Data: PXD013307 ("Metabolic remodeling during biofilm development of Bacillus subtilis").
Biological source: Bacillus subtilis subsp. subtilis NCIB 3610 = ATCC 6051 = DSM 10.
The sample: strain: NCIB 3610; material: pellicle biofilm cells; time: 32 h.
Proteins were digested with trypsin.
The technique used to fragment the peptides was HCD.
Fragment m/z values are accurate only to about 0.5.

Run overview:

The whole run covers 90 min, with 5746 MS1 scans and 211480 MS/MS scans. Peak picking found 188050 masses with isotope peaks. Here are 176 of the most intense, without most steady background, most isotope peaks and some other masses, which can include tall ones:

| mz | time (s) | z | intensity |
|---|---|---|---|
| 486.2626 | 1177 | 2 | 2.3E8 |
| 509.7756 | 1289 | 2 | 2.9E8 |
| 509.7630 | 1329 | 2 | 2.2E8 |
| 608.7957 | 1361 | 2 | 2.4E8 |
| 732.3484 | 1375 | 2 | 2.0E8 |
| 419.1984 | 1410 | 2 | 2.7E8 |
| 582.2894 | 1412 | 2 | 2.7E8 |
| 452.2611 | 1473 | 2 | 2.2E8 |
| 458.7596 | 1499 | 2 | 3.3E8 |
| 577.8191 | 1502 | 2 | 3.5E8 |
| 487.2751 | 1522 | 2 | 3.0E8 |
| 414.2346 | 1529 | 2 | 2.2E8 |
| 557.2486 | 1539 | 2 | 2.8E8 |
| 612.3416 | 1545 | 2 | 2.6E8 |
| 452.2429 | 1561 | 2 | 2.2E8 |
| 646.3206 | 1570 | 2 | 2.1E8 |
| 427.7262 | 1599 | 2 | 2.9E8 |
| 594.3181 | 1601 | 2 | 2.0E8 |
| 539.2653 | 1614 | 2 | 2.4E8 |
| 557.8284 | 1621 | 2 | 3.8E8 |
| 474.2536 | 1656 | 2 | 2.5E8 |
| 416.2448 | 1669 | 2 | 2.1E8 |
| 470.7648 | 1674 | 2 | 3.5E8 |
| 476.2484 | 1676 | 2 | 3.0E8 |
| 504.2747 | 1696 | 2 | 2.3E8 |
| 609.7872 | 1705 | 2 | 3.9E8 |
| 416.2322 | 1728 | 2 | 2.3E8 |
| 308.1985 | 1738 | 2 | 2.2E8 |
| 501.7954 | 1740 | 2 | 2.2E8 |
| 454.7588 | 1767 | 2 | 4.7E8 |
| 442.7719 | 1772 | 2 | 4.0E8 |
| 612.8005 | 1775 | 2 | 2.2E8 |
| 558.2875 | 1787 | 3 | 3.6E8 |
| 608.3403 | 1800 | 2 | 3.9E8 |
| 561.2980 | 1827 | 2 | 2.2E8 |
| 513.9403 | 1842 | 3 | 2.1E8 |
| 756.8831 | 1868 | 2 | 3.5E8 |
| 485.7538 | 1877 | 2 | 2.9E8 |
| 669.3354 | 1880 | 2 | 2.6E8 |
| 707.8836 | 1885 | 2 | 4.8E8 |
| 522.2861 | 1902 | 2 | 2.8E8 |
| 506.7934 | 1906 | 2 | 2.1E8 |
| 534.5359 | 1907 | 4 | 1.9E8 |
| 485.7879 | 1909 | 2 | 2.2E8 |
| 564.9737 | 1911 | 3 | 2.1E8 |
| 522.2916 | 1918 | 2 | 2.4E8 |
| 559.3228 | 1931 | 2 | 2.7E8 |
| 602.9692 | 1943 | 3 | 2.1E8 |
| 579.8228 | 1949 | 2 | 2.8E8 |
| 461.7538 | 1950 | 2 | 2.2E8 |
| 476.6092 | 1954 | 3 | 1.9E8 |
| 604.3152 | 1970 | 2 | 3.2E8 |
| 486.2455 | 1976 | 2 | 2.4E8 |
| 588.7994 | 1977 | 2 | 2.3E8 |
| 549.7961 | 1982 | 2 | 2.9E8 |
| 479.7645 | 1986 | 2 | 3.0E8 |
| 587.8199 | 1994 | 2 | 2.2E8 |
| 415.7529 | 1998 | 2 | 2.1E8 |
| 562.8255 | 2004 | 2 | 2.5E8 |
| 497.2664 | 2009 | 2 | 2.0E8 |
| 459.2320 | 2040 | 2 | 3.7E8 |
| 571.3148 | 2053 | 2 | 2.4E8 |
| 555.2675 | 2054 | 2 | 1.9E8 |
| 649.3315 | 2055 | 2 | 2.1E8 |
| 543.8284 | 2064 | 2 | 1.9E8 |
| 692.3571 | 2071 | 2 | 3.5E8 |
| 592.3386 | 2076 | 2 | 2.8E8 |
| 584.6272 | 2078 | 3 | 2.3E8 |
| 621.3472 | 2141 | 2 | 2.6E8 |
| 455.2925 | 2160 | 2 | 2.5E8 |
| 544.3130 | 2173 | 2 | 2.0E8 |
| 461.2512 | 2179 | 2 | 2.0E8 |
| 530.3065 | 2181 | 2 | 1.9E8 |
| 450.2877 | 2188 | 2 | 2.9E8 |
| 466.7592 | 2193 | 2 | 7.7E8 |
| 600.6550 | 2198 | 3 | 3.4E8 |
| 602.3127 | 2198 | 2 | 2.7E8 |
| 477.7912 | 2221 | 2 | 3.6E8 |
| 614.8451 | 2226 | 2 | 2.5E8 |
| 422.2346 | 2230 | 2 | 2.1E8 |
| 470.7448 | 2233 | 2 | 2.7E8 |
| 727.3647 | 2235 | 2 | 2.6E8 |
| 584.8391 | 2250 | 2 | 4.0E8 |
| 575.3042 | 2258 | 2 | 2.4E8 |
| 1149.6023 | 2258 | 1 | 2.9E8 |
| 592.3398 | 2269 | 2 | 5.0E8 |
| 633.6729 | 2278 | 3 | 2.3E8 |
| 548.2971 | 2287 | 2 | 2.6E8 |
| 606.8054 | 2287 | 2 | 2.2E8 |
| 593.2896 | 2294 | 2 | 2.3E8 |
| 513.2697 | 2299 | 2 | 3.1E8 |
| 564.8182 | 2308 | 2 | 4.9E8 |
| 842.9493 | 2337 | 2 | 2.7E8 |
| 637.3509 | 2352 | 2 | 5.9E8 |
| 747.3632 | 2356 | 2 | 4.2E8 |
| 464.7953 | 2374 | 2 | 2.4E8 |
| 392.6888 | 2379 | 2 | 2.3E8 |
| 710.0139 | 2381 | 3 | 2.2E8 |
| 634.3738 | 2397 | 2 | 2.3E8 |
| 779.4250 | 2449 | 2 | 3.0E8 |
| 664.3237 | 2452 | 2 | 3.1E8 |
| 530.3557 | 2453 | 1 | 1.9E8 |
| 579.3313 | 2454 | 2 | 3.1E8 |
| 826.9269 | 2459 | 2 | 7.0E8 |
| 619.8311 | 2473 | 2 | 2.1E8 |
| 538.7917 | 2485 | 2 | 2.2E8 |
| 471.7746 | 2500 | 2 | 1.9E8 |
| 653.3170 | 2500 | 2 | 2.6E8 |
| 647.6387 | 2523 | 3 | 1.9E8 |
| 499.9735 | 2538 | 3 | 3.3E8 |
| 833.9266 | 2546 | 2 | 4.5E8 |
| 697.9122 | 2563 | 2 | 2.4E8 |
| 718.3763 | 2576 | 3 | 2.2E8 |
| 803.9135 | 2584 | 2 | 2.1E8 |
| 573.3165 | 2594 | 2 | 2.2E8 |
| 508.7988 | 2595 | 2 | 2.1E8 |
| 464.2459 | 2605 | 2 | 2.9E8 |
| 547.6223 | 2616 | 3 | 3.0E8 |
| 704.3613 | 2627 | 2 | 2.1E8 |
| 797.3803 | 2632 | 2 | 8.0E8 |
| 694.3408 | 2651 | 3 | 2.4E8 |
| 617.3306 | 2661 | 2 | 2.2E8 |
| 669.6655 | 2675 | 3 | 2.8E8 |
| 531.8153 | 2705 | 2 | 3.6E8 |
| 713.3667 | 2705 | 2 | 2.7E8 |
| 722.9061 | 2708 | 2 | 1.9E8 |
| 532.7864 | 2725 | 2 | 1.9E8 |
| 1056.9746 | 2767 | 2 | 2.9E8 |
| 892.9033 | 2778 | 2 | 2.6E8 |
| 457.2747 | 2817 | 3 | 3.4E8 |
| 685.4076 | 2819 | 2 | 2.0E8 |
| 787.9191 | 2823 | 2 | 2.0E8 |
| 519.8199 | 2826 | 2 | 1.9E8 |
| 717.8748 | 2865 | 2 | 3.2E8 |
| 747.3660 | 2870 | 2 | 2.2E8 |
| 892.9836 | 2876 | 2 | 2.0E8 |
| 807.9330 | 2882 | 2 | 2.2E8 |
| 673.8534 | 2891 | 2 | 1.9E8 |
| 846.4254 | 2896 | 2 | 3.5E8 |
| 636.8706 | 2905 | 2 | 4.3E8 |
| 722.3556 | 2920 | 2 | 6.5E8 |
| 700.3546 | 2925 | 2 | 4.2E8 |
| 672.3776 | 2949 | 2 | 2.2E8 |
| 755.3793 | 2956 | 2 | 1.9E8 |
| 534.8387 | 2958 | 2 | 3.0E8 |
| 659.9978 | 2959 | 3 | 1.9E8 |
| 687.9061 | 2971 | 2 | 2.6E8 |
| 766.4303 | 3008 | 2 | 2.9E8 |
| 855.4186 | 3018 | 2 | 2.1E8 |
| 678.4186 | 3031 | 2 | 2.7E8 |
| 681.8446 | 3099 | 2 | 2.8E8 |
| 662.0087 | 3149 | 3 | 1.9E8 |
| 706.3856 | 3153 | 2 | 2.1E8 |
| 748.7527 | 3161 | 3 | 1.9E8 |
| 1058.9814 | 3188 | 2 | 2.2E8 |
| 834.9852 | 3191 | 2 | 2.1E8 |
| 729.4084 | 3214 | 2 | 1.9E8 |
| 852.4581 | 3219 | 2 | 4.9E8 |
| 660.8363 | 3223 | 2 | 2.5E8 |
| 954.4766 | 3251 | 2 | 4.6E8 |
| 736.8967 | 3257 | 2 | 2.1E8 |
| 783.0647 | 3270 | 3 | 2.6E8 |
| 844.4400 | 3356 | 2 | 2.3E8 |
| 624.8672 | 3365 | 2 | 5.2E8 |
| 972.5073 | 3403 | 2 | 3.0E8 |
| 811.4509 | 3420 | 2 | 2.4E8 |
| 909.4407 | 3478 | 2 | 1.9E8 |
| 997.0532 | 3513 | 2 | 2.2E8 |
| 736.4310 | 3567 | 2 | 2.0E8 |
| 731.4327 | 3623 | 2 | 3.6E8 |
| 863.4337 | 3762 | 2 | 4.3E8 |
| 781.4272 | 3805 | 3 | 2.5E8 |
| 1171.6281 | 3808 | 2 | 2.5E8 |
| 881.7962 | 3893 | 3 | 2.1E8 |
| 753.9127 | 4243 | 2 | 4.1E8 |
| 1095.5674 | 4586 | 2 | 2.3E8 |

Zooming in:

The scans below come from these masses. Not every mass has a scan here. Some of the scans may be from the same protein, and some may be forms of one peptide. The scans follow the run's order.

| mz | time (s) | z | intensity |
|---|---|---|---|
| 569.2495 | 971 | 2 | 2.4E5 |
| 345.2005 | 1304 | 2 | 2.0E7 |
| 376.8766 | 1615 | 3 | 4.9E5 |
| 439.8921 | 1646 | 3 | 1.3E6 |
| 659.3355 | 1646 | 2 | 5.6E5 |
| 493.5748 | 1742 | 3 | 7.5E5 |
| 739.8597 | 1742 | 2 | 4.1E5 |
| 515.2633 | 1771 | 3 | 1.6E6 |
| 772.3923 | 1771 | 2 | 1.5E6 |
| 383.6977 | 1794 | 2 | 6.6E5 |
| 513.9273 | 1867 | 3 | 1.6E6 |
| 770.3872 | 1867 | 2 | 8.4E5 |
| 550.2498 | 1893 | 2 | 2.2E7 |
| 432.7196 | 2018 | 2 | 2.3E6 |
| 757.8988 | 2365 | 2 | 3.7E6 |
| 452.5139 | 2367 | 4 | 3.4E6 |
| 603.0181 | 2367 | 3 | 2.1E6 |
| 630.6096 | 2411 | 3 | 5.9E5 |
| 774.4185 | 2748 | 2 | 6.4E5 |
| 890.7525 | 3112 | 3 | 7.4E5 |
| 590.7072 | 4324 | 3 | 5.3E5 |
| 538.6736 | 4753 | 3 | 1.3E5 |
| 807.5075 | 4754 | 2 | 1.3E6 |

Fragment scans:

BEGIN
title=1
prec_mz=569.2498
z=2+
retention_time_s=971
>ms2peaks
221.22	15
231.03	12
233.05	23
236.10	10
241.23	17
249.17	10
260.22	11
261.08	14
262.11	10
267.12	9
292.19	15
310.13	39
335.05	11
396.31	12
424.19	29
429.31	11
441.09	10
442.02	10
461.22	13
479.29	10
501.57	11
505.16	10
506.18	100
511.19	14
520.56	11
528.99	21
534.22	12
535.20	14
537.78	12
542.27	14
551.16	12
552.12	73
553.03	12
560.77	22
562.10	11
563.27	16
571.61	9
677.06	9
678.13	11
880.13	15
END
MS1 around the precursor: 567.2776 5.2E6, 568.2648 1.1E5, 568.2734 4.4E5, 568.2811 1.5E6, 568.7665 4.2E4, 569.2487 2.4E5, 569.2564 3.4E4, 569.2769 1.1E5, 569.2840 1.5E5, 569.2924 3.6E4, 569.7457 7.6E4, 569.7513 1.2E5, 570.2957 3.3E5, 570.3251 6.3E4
Best candidate: EESDDTSNLK, probability 90%
Source protein: Chitosanase (csn, O07921)
Explained peaks: 260.22 y2 | 241.23 b2-H2O | 231.03 a2 | 461.22 y4 or b4

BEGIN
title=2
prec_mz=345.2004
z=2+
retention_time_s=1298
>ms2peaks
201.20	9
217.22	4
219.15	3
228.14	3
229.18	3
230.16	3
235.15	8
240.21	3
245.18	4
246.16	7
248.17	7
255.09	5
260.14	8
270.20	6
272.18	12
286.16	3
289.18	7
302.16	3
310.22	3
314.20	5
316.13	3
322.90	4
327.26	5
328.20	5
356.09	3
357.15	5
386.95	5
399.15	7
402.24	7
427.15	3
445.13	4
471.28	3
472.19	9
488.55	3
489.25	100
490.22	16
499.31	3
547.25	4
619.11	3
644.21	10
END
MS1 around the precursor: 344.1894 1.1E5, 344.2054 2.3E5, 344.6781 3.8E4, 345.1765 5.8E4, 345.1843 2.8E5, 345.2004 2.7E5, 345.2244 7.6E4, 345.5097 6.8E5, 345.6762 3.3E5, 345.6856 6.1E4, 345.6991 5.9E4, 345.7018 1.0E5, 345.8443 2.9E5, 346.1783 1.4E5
Best candidate: SILSGGR, probability 60% / none of these, probability 40%
Source protein: PBSX family phage terminase large subunit (P5633_21705, A0AAX3RPT6), if the peptide is right
Explained peaks: 289.18 y3 | 489.25 y5 | 201.20 b2 | 314.20 b3 | 272.18 y3-NH3 | 471.28 y5-H2O | 472.19 y5-NH3 | 286.16 a3 | 490.22 y5+i

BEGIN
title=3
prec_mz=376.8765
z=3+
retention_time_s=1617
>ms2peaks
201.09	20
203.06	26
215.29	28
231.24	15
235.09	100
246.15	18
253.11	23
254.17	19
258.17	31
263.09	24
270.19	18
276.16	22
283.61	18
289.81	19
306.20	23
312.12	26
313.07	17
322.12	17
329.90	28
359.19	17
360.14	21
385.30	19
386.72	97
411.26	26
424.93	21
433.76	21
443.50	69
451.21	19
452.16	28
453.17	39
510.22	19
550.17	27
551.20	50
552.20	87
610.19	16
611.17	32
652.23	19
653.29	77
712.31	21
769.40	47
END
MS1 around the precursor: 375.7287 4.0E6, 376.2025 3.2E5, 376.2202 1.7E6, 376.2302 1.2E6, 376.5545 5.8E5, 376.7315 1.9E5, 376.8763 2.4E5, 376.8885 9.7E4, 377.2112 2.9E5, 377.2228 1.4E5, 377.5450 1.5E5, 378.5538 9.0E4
Best candidate: YVPGTSLVHR, probability 99%
Source protein: Energy-coupling factor transporter transmembrane protein EcfT (ecfT, P70972)
Explained peaks: 312.12 y2 | 411.26 y3 | 611.17 y5 | 306.20 y5(2+) | 712.31 y6 | 769.40 y7 | 385.30 y7(2+) | 433.76 y8(2+) | 263.09 b2 | 360.14 b3 | 235.09 a2

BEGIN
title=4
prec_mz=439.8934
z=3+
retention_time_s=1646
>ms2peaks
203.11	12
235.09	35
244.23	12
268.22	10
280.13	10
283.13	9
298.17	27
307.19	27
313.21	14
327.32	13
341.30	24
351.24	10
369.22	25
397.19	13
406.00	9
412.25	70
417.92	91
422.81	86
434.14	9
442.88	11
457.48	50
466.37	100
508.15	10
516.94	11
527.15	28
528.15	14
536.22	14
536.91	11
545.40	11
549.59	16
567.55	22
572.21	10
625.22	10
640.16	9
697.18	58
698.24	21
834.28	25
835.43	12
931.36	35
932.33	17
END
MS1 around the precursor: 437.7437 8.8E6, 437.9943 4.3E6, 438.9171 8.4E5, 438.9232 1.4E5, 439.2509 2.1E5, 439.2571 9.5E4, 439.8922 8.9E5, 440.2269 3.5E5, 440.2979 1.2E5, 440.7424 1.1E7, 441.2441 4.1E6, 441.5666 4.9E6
Best candidate: ALTTPHGLGYC(+57.02)K, probability 99%
Source protein: Phenolic acid decarboxylase (bsdC, P94405)
Explained peaks: 307.19 y2 | 527.15 y4 | 640.16 y5 | 697.18 y6 | 834.28 y7 | 417.92 y7(2+) | 931.36 y8 | 466.37 y8(2+) | 516.94 y9(2+) | 369.22 b4-H2O | 434.14 prec-H2O(3+) | 698.24 y6+i | 835.43 y7+i | 932.33 y8+i

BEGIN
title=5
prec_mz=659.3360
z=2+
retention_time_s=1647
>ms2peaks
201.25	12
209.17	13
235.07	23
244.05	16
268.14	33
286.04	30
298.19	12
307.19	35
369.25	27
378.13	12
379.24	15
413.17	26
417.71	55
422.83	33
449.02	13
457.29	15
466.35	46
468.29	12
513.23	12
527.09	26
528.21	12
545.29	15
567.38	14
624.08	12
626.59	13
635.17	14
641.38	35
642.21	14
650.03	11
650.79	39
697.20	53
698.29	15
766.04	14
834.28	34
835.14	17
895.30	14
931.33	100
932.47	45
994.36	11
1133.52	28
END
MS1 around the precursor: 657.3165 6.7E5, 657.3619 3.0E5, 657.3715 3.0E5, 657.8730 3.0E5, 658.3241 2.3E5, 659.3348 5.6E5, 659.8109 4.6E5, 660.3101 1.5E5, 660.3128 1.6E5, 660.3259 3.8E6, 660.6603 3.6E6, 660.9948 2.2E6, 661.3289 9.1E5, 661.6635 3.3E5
Same neutral mass as scan 4, in a different charge state and at about the same time. The peaks in common include that scan's y2, y4, y6, y7, y7(2+), y8 and y8(2+).
Best candidate: ALTTPHGLGYC(+57.02)K, probability 99%
Source protein: Phenolic acid decarboxylase (bsdC, P94405)
Explained peaks: 307.19 y2 | 527.09 y4 | 697.20 y6 | 834.28 y7 | 417.71 y7(2+) | 931.33 y8 | 466.35 y8(2+) | 1133.52 y10 | 567.38 y10(2+) | 286.04 b3 | 268.14 b3-H2O | 369.25 b4-H2O | 650.03 prec-H2O(2+) | 528.21 y4+i | 698.29 y6+i | 835.14 y7+i | 932.47 y8+i

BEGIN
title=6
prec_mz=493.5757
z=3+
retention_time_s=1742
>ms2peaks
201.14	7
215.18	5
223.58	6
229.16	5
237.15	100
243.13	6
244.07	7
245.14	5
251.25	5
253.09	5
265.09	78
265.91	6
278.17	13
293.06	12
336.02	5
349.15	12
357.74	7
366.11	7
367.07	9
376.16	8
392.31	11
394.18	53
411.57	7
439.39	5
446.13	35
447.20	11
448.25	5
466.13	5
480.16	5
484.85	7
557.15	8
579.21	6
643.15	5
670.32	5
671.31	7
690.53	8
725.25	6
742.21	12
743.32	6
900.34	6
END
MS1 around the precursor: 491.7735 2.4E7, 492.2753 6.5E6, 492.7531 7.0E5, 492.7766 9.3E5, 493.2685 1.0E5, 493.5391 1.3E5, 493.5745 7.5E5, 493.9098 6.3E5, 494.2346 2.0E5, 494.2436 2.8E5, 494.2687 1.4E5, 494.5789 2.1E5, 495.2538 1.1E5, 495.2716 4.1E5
Best candidate: VNDHLYYQPAMK, probability 99%
Source protein: Chitosanase (csn, O07921)
Explained peaks: 278.17 y2 | 349.15 y3 | 446.13 y4 | 223.58 y4(2+) | 900.34 y7 | 690.53 y11(2+) | 466.13 b4 | 579.21 b5 | 742.21 b6 | 725.25 b6-NH3 | 447.20 y4+i | 743.32 b6+i

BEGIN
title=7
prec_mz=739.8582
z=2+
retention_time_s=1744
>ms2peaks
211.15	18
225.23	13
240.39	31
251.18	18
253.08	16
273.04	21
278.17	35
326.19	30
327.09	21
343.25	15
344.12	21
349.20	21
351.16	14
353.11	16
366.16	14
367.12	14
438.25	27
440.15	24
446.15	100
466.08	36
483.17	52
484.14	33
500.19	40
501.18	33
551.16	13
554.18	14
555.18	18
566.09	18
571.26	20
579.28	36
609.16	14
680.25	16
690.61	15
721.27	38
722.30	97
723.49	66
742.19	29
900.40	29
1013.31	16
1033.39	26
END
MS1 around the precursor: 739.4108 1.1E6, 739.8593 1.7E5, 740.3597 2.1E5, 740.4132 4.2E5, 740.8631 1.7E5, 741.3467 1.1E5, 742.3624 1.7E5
Same neutral mass as scan 6, in a different charge state and at about the same time. The peaks in common include that scan's b4, b5, b6, y2, y3, y4, y7 and y11(2+).
Best candidate: VNDHLYYQPAMK, probability 99%
Source protein: Chitosanase (csn, O07921)
Explained peaks: 278.17 y2 | 349.20 y3 | 446.15 y4 | 900.40 y7 | 1013.31 y8 | 690.61 y11(2+) | 466.08 b4 | 579.28 b5 | 742.19 b6 | 1033.39 b8 | 438.25 a4 | 551.16 a5

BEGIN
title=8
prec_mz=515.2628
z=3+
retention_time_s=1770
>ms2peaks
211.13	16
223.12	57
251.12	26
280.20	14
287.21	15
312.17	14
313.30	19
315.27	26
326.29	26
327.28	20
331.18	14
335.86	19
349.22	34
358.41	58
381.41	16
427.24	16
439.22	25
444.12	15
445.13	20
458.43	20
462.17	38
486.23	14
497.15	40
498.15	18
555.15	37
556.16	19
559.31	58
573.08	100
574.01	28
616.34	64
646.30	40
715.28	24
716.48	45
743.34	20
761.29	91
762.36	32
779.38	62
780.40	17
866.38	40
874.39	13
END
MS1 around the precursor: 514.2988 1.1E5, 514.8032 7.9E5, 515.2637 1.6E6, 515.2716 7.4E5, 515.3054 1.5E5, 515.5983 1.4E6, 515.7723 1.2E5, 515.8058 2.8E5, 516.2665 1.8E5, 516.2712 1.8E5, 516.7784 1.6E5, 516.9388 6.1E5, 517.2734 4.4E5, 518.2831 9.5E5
Best candidate: GHYSQPLDSPLTTK, probability 99%
Source protein: Phenolic acid decarboxylase (bsdC, P94405)
Explained peaks: 349.22 y3 | 462.17 y4 | 559.31 y5 | 280.20 y5(2+) | 646.30 y6 | 761.29 y7 | 381.41 y7(2+) | 874.39 y8 | 486.23 y9(2+) | 445.13 b4 | 223.12 b4(2+) | 573.08 b5 | 287.21 b5(2+) | 335.86 b6(2+) | 331.18 y3-H2O | 555.15 b5-H2O | 574.01 b5+i | 762.36 y7+i

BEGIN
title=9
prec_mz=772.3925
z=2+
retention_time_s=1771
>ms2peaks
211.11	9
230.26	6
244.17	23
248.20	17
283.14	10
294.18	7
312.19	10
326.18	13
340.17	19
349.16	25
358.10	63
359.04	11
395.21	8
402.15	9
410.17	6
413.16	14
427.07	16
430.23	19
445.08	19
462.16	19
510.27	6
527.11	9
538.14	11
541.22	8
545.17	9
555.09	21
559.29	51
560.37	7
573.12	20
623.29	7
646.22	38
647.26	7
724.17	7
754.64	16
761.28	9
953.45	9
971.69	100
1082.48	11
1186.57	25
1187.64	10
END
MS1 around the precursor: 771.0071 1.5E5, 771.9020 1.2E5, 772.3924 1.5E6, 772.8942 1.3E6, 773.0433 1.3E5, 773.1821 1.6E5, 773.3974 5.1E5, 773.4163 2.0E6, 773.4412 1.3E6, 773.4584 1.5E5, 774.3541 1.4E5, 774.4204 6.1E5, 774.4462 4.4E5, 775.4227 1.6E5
Same neutral mass as scan 8, at another charge and at about the same time. Shared peaks include that scan's b4, b5, y3, y4, y5, y6 and y7.
Best candidate: GHYSQPLDSPLTTK, probability 99%
Source protein: Phenolic acid decarboxylase (bsdC, P94405)
Explained peaks: 248.20 y2 | 349.16 y3 | 462.16 y4 | 559.29 y5 | 646.22 y6 | 761.28 y7 | 971.69 y9 | 1186.57 y11 | 358.10 b3 | 445.08 b4 | 573.12 b5 | 1082.48 b10 | 230.26 y2-H2O | 953.45 y9-H2O | 340.17 b3-H2O | 427.07 b4-H2O | 555.09 b5-H2O | 545.17 a5 | 541.22 y5-H2O or y10-H2O(2+) | 359.04 b3+i | 560.37 y5+i | 647.26 y6+i | 1187.64 y11+i

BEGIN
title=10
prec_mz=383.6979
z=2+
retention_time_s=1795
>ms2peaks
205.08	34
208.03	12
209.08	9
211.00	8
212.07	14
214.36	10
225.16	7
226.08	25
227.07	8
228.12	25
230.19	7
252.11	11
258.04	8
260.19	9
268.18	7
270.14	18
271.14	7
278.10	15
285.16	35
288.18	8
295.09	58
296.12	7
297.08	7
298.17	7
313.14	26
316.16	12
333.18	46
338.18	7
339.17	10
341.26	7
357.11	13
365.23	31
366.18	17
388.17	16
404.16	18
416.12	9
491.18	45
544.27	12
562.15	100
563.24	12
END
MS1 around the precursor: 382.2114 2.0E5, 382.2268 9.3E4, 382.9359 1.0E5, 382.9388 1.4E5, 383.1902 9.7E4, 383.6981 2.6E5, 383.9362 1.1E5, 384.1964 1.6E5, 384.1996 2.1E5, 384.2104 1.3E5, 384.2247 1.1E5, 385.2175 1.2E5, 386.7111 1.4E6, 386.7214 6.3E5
Best candidate: GFASAWK, probability 99%
Source protein: Chitosanase (csn, O07921)
Explained peaks: 333.18 y2 | 404.16 y3 | 491.18 y4 | 562.15 y5 | 205.08 b2 | 316.16 y2-NH3 | 544.27 y5-H2O | 258.04 b3-H2O | 416.12 b5-H2O | 563.24 y5+i

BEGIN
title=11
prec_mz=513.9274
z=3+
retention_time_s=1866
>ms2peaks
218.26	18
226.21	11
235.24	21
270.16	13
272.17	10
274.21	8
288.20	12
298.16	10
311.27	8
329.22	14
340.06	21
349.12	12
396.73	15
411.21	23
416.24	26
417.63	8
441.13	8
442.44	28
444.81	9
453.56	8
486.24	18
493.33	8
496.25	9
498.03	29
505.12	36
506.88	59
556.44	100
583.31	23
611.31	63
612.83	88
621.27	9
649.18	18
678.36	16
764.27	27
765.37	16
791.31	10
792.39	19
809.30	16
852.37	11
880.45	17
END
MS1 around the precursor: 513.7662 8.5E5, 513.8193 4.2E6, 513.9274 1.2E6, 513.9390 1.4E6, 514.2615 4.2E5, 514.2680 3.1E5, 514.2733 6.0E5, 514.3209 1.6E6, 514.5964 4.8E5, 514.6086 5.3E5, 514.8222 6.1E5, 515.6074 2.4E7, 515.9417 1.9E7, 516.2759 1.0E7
Best candidate: ENNYNLNGPIHVR, probability 99%
Source protein: Chitosanase (csn, O07921)
Explained peaks: 274.21 y2 | 411.21 y3 | 621.27 y5 | 311.27 y5(2+) | 678.36 y6 | 792.39 y7 | 396.73 y7(2+) | 453.56 y8(2+) | 649.18 y11(2+) | 556.44 b10-H2O(2+) | 493.33 a4 | 340.06 b3-H2O or y6(2+)

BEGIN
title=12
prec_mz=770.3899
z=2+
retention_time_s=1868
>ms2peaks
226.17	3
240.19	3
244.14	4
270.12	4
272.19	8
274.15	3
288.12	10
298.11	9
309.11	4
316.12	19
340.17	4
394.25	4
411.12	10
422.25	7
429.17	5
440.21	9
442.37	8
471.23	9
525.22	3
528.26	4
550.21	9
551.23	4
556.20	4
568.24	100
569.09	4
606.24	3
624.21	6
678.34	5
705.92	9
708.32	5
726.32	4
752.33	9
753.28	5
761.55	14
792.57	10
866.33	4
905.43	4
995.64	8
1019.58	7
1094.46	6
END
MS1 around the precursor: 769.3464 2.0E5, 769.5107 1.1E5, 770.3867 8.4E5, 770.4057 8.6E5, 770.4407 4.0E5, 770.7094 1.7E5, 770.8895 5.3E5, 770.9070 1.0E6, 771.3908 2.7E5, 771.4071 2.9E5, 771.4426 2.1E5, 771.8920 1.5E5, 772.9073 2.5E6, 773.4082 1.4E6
Same neutral mass as scan 11, in a different charge state and at about the same time. The peaks in common include that scan's y2, y3, y6 and y7.
Best candidate: ENNYNLNGPIHVR, probability 99%
Source protein: Chitosanase (csn, O07921)
Explained peaks: 274.15 y2 | 411.12 y3 | 678.34 y6 | 792.57 y7 | 905.43 y8 | 1019.58 y9 | 705.92 y12(2+) | 244.14 b2 | 394.25 y3-NH3 | 226.17 b2-H2O | 340.17 b3-H2O | 761.55 prec-H2O(2+)

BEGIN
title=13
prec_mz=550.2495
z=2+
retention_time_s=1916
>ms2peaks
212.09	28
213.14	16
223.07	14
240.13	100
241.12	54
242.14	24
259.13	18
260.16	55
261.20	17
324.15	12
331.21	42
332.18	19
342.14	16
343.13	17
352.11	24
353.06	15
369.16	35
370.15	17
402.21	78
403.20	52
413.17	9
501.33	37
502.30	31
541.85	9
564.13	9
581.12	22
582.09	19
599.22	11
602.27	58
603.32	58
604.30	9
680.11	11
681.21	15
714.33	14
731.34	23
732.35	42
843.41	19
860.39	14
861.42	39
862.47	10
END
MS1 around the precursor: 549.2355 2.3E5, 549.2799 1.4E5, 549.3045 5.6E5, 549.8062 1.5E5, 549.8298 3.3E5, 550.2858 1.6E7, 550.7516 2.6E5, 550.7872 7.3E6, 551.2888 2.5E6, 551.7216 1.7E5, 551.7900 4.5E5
Best candidate: no confident match

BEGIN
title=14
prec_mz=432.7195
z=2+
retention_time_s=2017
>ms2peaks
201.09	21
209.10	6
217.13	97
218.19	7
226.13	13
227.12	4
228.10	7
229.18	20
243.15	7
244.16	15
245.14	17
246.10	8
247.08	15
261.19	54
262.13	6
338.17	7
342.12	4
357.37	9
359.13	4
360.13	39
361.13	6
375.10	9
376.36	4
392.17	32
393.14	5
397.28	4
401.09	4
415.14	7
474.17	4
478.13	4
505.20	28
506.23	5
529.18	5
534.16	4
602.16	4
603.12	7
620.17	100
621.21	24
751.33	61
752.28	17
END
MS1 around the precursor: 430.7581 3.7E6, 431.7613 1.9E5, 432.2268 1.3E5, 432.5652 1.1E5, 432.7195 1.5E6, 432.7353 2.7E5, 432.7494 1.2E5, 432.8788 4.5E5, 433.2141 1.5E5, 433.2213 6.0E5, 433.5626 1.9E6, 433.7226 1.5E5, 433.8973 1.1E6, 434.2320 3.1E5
Best candidate: LMDLMNK, probability 99%
Source protein: Phenolic acid decarboxylase (bsdC, P94405)
Explained peaks: 261.19 y2 | 392.17 y3 | 505.20 y4 | 620.17 y5 | 751.33 y6 | 245.14 b2 | 360.13 b3 | 243.15 y2-H2O | 375.10 y3-NH3 | 342.12 b3-H2O | 217.13 a2 | 361.13 b3+i | 393.14 y3+i | 506.23 y4+i | 621.21 y5+i | 752.28 y6+i

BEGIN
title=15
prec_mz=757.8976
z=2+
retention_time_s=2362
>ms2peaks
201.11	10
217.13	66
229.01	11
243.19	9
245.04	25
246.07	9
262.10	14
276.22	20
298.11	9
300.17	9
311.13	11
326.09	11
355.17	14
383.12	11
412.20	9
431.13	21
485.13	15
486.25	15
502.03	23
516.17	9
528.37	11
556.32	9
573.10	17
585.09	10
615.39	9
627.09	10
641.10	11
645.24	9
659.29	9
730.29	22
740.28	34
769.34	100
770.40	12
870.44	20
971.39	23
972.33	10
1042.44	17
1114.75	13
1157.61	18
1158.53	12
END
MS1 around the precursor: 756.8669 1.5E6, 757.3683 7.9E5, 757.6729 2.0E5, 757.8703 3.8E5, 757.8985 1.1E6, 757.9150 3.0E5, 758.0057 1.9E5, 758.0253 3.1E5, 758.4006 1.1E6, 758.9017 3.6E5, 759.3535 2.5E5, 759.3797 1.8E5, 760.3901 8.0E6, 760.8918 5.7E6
Best candidate: MILDATTPVAPETR, probability 99%
Source protein: Phenolic acid decarboxylase (bsdC, P94405)
Explained peaks: 276.22 y2 | 502.03 y4 | 573.10 y5 | 769.34 y7 | 870.44 y8 | 971.39 y9 | 486.25 y9(2+) | 1042.44 y10 | 1157.61 y11 | 245.04 b2 | 645.24 b6 | 485.13 y4-NH3 | 217.13 a2 | 516.17 a5 | 627.09 b6-H2O or y12-H2O(2+) | 770.40 y7+i | 972.33 y9+i | 1158.53 y11+i

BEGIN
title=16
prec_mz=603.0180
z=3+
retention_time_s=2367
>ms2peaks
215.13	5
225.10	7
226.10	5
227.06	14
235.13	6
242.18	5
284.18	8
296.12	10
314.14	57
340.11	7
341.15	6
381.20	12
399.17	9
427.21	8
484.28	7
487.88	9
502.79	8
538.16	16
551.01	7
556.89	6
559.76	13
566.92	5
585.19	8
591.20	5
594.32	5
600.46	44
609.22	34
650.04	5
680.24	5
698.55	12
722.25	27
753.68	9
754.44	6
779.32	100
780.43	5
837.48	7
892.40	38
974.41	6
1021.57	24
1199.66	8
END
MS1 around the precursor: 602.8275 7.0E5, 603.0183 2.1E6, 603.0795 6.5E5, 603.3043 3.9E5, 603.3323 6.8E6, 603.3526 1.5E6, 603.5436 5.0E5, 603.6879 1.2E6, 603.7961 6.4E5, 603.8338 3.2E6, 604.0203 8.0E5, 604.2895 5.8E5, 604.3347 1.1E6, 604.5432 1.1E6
Best candidate: LGIQPVPQHDIAIHLR, probability 99%
Source protein: Phenolic acid decarboxylase (bsdC, P94405)
Explained peaks: 538.16 y4 | 609.22 y5 | 722.25 y6 | 837.48 y7 | 974.41 y8 | 487.88 y8(2+) | 1199.66 y10 | 600.46 y10(2+) | 650.04 y11(2+) | 698.55 y12(2+) | 284.18 b3 | 502.79 y13-H2O(3+) | 753.68 y13-H2O(2+) or y13-NH3(2+)

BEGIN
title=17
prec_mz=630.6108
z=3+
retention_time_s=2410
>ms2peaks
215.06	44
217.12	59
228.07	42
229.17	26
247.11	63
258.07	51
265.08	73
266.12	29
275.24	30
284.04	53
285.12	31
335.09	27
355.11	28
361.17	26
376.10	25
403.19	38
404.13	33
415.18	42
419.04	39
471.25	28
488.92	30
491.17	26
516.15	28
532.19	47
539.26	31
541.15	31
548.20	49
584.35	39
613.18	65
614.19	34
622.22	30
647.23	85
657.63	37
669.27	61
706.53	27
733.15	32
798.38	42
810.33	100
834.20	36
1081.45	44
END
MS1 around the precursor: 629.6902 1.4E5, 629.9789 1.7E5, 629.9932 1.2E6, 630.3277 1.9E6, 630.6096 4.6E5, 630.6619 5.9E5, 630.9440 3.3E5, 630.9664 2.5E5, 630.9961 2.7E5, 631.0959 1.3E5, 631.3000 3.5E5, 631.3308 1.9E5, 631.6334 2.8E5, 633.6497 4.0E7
Best candidate: EYEGPFGEFTGHYSGGR, probability 99%
Source protein: Phenolic acid decarboxylase (bsdC, P94405)
Explained peaks: 376.10 y4 | 539.26 y5 | 733.15 y7 | 834.20 y8 | 491.17 y9(2+) | 584.35 y11(2+) | 657.63 y12(2+) | 706.53 y13(2+) | 471.25 y13(3+) | 275.24 b2-H2O | 265.08 a2

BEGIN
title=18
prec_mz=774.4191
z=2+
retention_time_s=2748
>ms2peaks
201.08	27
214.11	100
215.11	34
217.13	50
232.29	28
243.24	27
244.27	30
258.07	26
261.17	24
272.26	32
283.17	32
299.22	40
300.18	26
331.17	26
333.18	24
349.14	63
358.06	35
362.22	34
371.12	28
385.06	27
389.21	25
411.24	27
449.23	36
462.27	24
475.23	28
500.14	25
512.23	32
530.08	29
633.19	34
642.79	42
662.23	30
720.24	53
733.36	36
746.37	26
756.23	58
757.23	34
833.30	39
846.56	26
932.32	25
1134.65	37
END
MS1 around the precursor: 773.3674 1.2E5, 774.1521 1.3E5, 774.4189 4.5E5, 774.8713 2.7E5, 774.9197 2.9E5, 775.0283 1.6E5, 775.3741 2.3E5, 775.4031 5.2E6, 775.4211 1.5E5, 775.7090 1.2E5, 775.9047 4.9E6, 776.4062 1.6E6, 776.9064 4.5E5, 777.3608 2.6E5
Best candidate: AAALSSDVISALSSQK, probability 99%
Source protein: Translational regulator CsrA (csrA, P33911)
Explained peaks: 362.22 y3 | 449.23 y4 | 633.19 y6 | 720.24 y7 | 833.30 y8 | 1134.65 y11 | 214.11 b3 | 258.07 y2-NH3 | 299.22 a4

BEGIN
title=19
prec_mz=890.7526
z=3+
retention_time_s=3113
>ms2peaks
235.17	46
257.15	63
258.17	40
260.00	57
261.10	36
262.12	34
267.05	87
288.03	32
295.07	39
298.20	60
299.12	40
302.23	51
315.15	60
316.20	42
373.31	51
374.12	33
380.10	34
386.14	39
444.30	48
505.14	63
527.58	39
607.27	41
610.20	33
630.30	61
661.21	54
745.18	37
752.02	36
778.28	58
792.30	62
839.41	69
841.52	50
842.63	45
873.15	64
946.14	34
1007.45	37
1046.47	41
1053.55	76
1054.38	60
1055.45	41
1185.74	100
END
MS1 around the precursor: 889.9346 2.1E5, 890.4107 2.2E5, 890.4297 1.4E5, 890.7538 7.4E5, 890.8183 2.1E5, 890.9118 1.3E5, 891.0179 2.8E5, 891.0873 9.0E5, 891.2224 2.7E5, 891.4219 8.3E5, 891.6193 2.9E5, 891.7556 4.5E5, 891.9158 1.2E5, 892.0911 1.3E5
Best candidate: AVMYDTVIQHGDGDDPDSFYALIK, probability 90%
Source protein: Chitosanase (csn, O07921)
Explained peaks: 373.31 y3 | 444.30 y4 | 607.27 y5 | 841.52 y7 | 1053.55 y9 | 946.14 y17(2+) | 1046.47 y19(2+) | 302.23 b3 | 752.02 b14(2+) | 1054.38 y9+i

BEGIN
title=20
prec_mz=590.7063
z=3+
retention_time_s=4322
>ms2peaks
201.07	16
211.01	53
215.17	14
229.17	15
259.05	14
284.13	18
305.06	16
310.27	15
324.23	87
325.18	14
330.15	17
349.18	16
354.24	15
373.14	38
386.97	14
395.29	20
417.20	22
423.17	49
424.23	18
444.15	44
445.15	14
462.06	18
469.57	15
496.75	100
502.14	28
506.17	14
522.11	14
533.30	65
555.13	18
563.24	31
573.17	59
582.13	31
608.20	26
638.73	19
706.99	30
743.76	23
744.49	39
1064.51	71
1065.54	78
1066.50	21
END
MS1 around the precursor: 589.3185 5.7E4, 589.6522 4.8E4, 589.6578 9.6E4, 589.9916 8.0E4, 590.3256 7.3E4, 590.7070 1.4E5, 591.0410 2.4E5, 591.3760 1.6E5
Best candidate: AIVPLLVPLFVSAFKR, probability 90%
Source protein: Energy-coupling factor transporter transmembrane protein EcfT (ecfT, P70972)
Explained peaks: 608.20 y5 | 354.24 y6(2+) | 1064.51 y9 | 533.30 y9(2+) | 638.73 y11(2+) | 743.76 y13(2+) | 284.13 b3 | 582.13 b11(2+) or y10(2+)

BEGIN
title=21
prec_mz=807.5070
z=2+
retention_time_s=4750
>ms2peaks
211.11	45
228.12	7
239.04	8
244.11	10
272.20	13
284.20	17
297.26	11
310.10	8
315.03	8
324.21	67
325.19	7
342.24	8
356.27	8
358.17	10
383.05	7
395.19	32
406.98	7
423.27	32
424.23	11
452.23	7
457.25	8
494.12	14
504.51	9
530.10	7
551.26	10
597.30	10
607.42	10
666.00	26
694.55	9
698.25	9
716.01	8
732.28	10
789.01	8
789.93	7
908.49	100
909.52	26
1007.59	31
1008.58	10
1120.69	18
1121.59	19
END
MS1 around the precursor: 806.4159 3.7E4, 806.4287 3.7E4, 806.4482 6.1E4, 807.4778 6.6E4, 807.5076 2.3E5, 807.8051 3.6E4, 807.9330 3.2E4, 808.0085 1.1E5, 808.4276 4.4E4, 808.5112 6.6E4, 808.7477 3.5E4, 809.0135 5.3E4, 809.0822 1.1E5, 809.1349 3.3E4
Compared with scan 20, the neutral mass is about 156.10 Da lighter. Shared peaks include that scan's b3. Moved by the same mass, divided by the ion's charge: scan 20's y5 to 452.23 (y4 here), y9 to 908.49 (y8 here), y13(2+) to 666.00 (y12(2+) here).
Best candidate: AIVPLLVPLFVSAFK, probability 99%
Source protein: Energy-coupling factor transporter transmembrane protein EcfT (ecfT, P70972)
Explained peaks: 452.23 y4 | 551.26 y5 | 698.25 y6 | 908.49 y8 | 1007.59 y9 | 504.51 y9(2+) | 1120.69 y10 | 666.00 y12(2+) | 284.20 b3 | 607.42 b6 | 909.52 y8+i | 1008.58 y9+i

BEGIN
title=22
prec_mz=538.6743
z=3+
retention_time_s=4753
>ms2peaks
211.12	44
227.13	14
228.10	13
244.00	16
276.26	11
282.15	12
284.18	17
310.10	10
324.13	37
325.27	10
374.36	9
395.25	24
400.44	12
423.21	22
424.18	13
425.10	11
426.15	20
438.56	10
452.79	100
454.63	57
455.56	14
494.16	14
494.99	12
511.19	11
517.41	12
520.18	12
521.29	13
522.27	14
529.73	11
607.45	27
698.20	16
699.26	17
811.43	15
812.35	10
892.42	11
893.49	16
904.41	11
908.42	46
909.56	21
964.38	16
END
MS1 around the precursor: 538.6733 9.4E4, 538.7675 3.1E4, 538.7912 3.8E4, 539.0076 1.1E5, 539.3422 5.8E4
Same neutral mass as scan 21, in a different charge state and at about the same time. The peaks in common include scan 21's b3, b6, y6 and y8.
Best candidate: AIVPLLVPLFVSAFK, probability 99%
Source protein: Energy-coupling factor transporter transmembrane protein EcfT (ecfT, P70972)
Explained peaks: 698.20 y6 | 811.43 y7 | 908.42 y8 | 454.63 y8(2+) | 284.18 b3 | 494.16 b5 | 607.45 b6 | 812.35 y7+i | 909.56 y8+i

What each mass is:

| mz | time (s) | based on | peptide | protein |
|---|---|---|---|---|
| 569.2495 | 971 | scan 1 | EESDDTSNLK | csn |
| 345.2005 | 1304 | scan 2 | SILSGGR (uncertain) | PBSX family phage terminase large subunit (A0AAX3RPT6), if the peptide is right |
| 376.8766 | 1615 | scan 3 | YVPGTSLVHR | ecfT |
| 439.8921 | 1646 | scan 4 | ALTTPHGLGYC(+57.02)K | bsdC |
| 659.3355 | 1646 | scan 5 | ALTTPHGLGYC(+57.02)K | bsdC |
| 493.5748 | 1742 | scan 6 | VNDHLYYQPAMK | csn |
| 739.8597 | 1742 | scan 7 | VNDHLYYQPAMK | csn |
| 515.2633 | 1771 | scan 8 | GHYSQPLDSPLTTK | bsdC |
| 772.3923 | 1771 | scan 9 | GHYSQPLDSPLTTK | bsdC |
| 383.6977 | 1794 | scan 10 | GFASAWK | csn |
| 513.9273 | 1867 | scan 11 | ENNYNLNGPIHVR | csn |
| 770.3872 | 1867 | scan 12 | ENNYNLNGPIHVR | csn |
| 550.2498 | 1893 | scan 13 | unlabelled | - |
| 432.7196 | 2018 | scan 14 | LMDLMNK | bsdC |
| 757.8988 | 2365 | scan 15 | MILDATTPVAPETR | bsdC |
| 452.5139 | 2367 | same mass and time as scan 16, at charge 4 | LGIQPVPQHDIAIHLR | bsdC |
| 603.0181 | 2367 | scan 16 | LGIQPVPQHDIAIHLR | bsdC |
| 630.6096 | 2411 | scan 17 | EYEGPFGEFTGHYSGGR | bsdC |
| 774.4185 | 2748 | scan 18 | AAALSSDVISALSSQK | csrA |
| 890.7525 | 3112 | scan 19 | AVMYDTVIQHGDGDDPDSFYALIK | csn |
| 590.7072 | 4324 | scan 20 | AIVPLLVPLFVSAFKR | ecfT |
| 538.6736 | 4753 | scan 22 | AIVPLLVPLFVSAFK | ecfT |
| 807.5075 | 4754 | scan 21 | AIVPLLVPLFVSAFK | ecfT |

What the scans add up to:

- Scans 1, 6, 7, 10, 11, 12 and 19: 5 peptides of Chitosanase (csn, O07921). These scans cover residues 117-133, 148-159, 173-196 and 255-267 of its 277 residues.
- Scans 3, 20, 21 and 22: 3 peptides of Energy-coupling factor transporter transmembrane protein EcfT (ecfT, P70972). These scans cover residues 10-19 and 200-215 of its 265 residues.
- Scans 4, 5, 8, 9, 14, 15, 16 and 17: 6 peptides of Phenolic acid decarboxylase (bsdC, P94405). These scans cover residues 174-189, 266-282, 368-379, 434-461 and 467-473 of its 473 residues.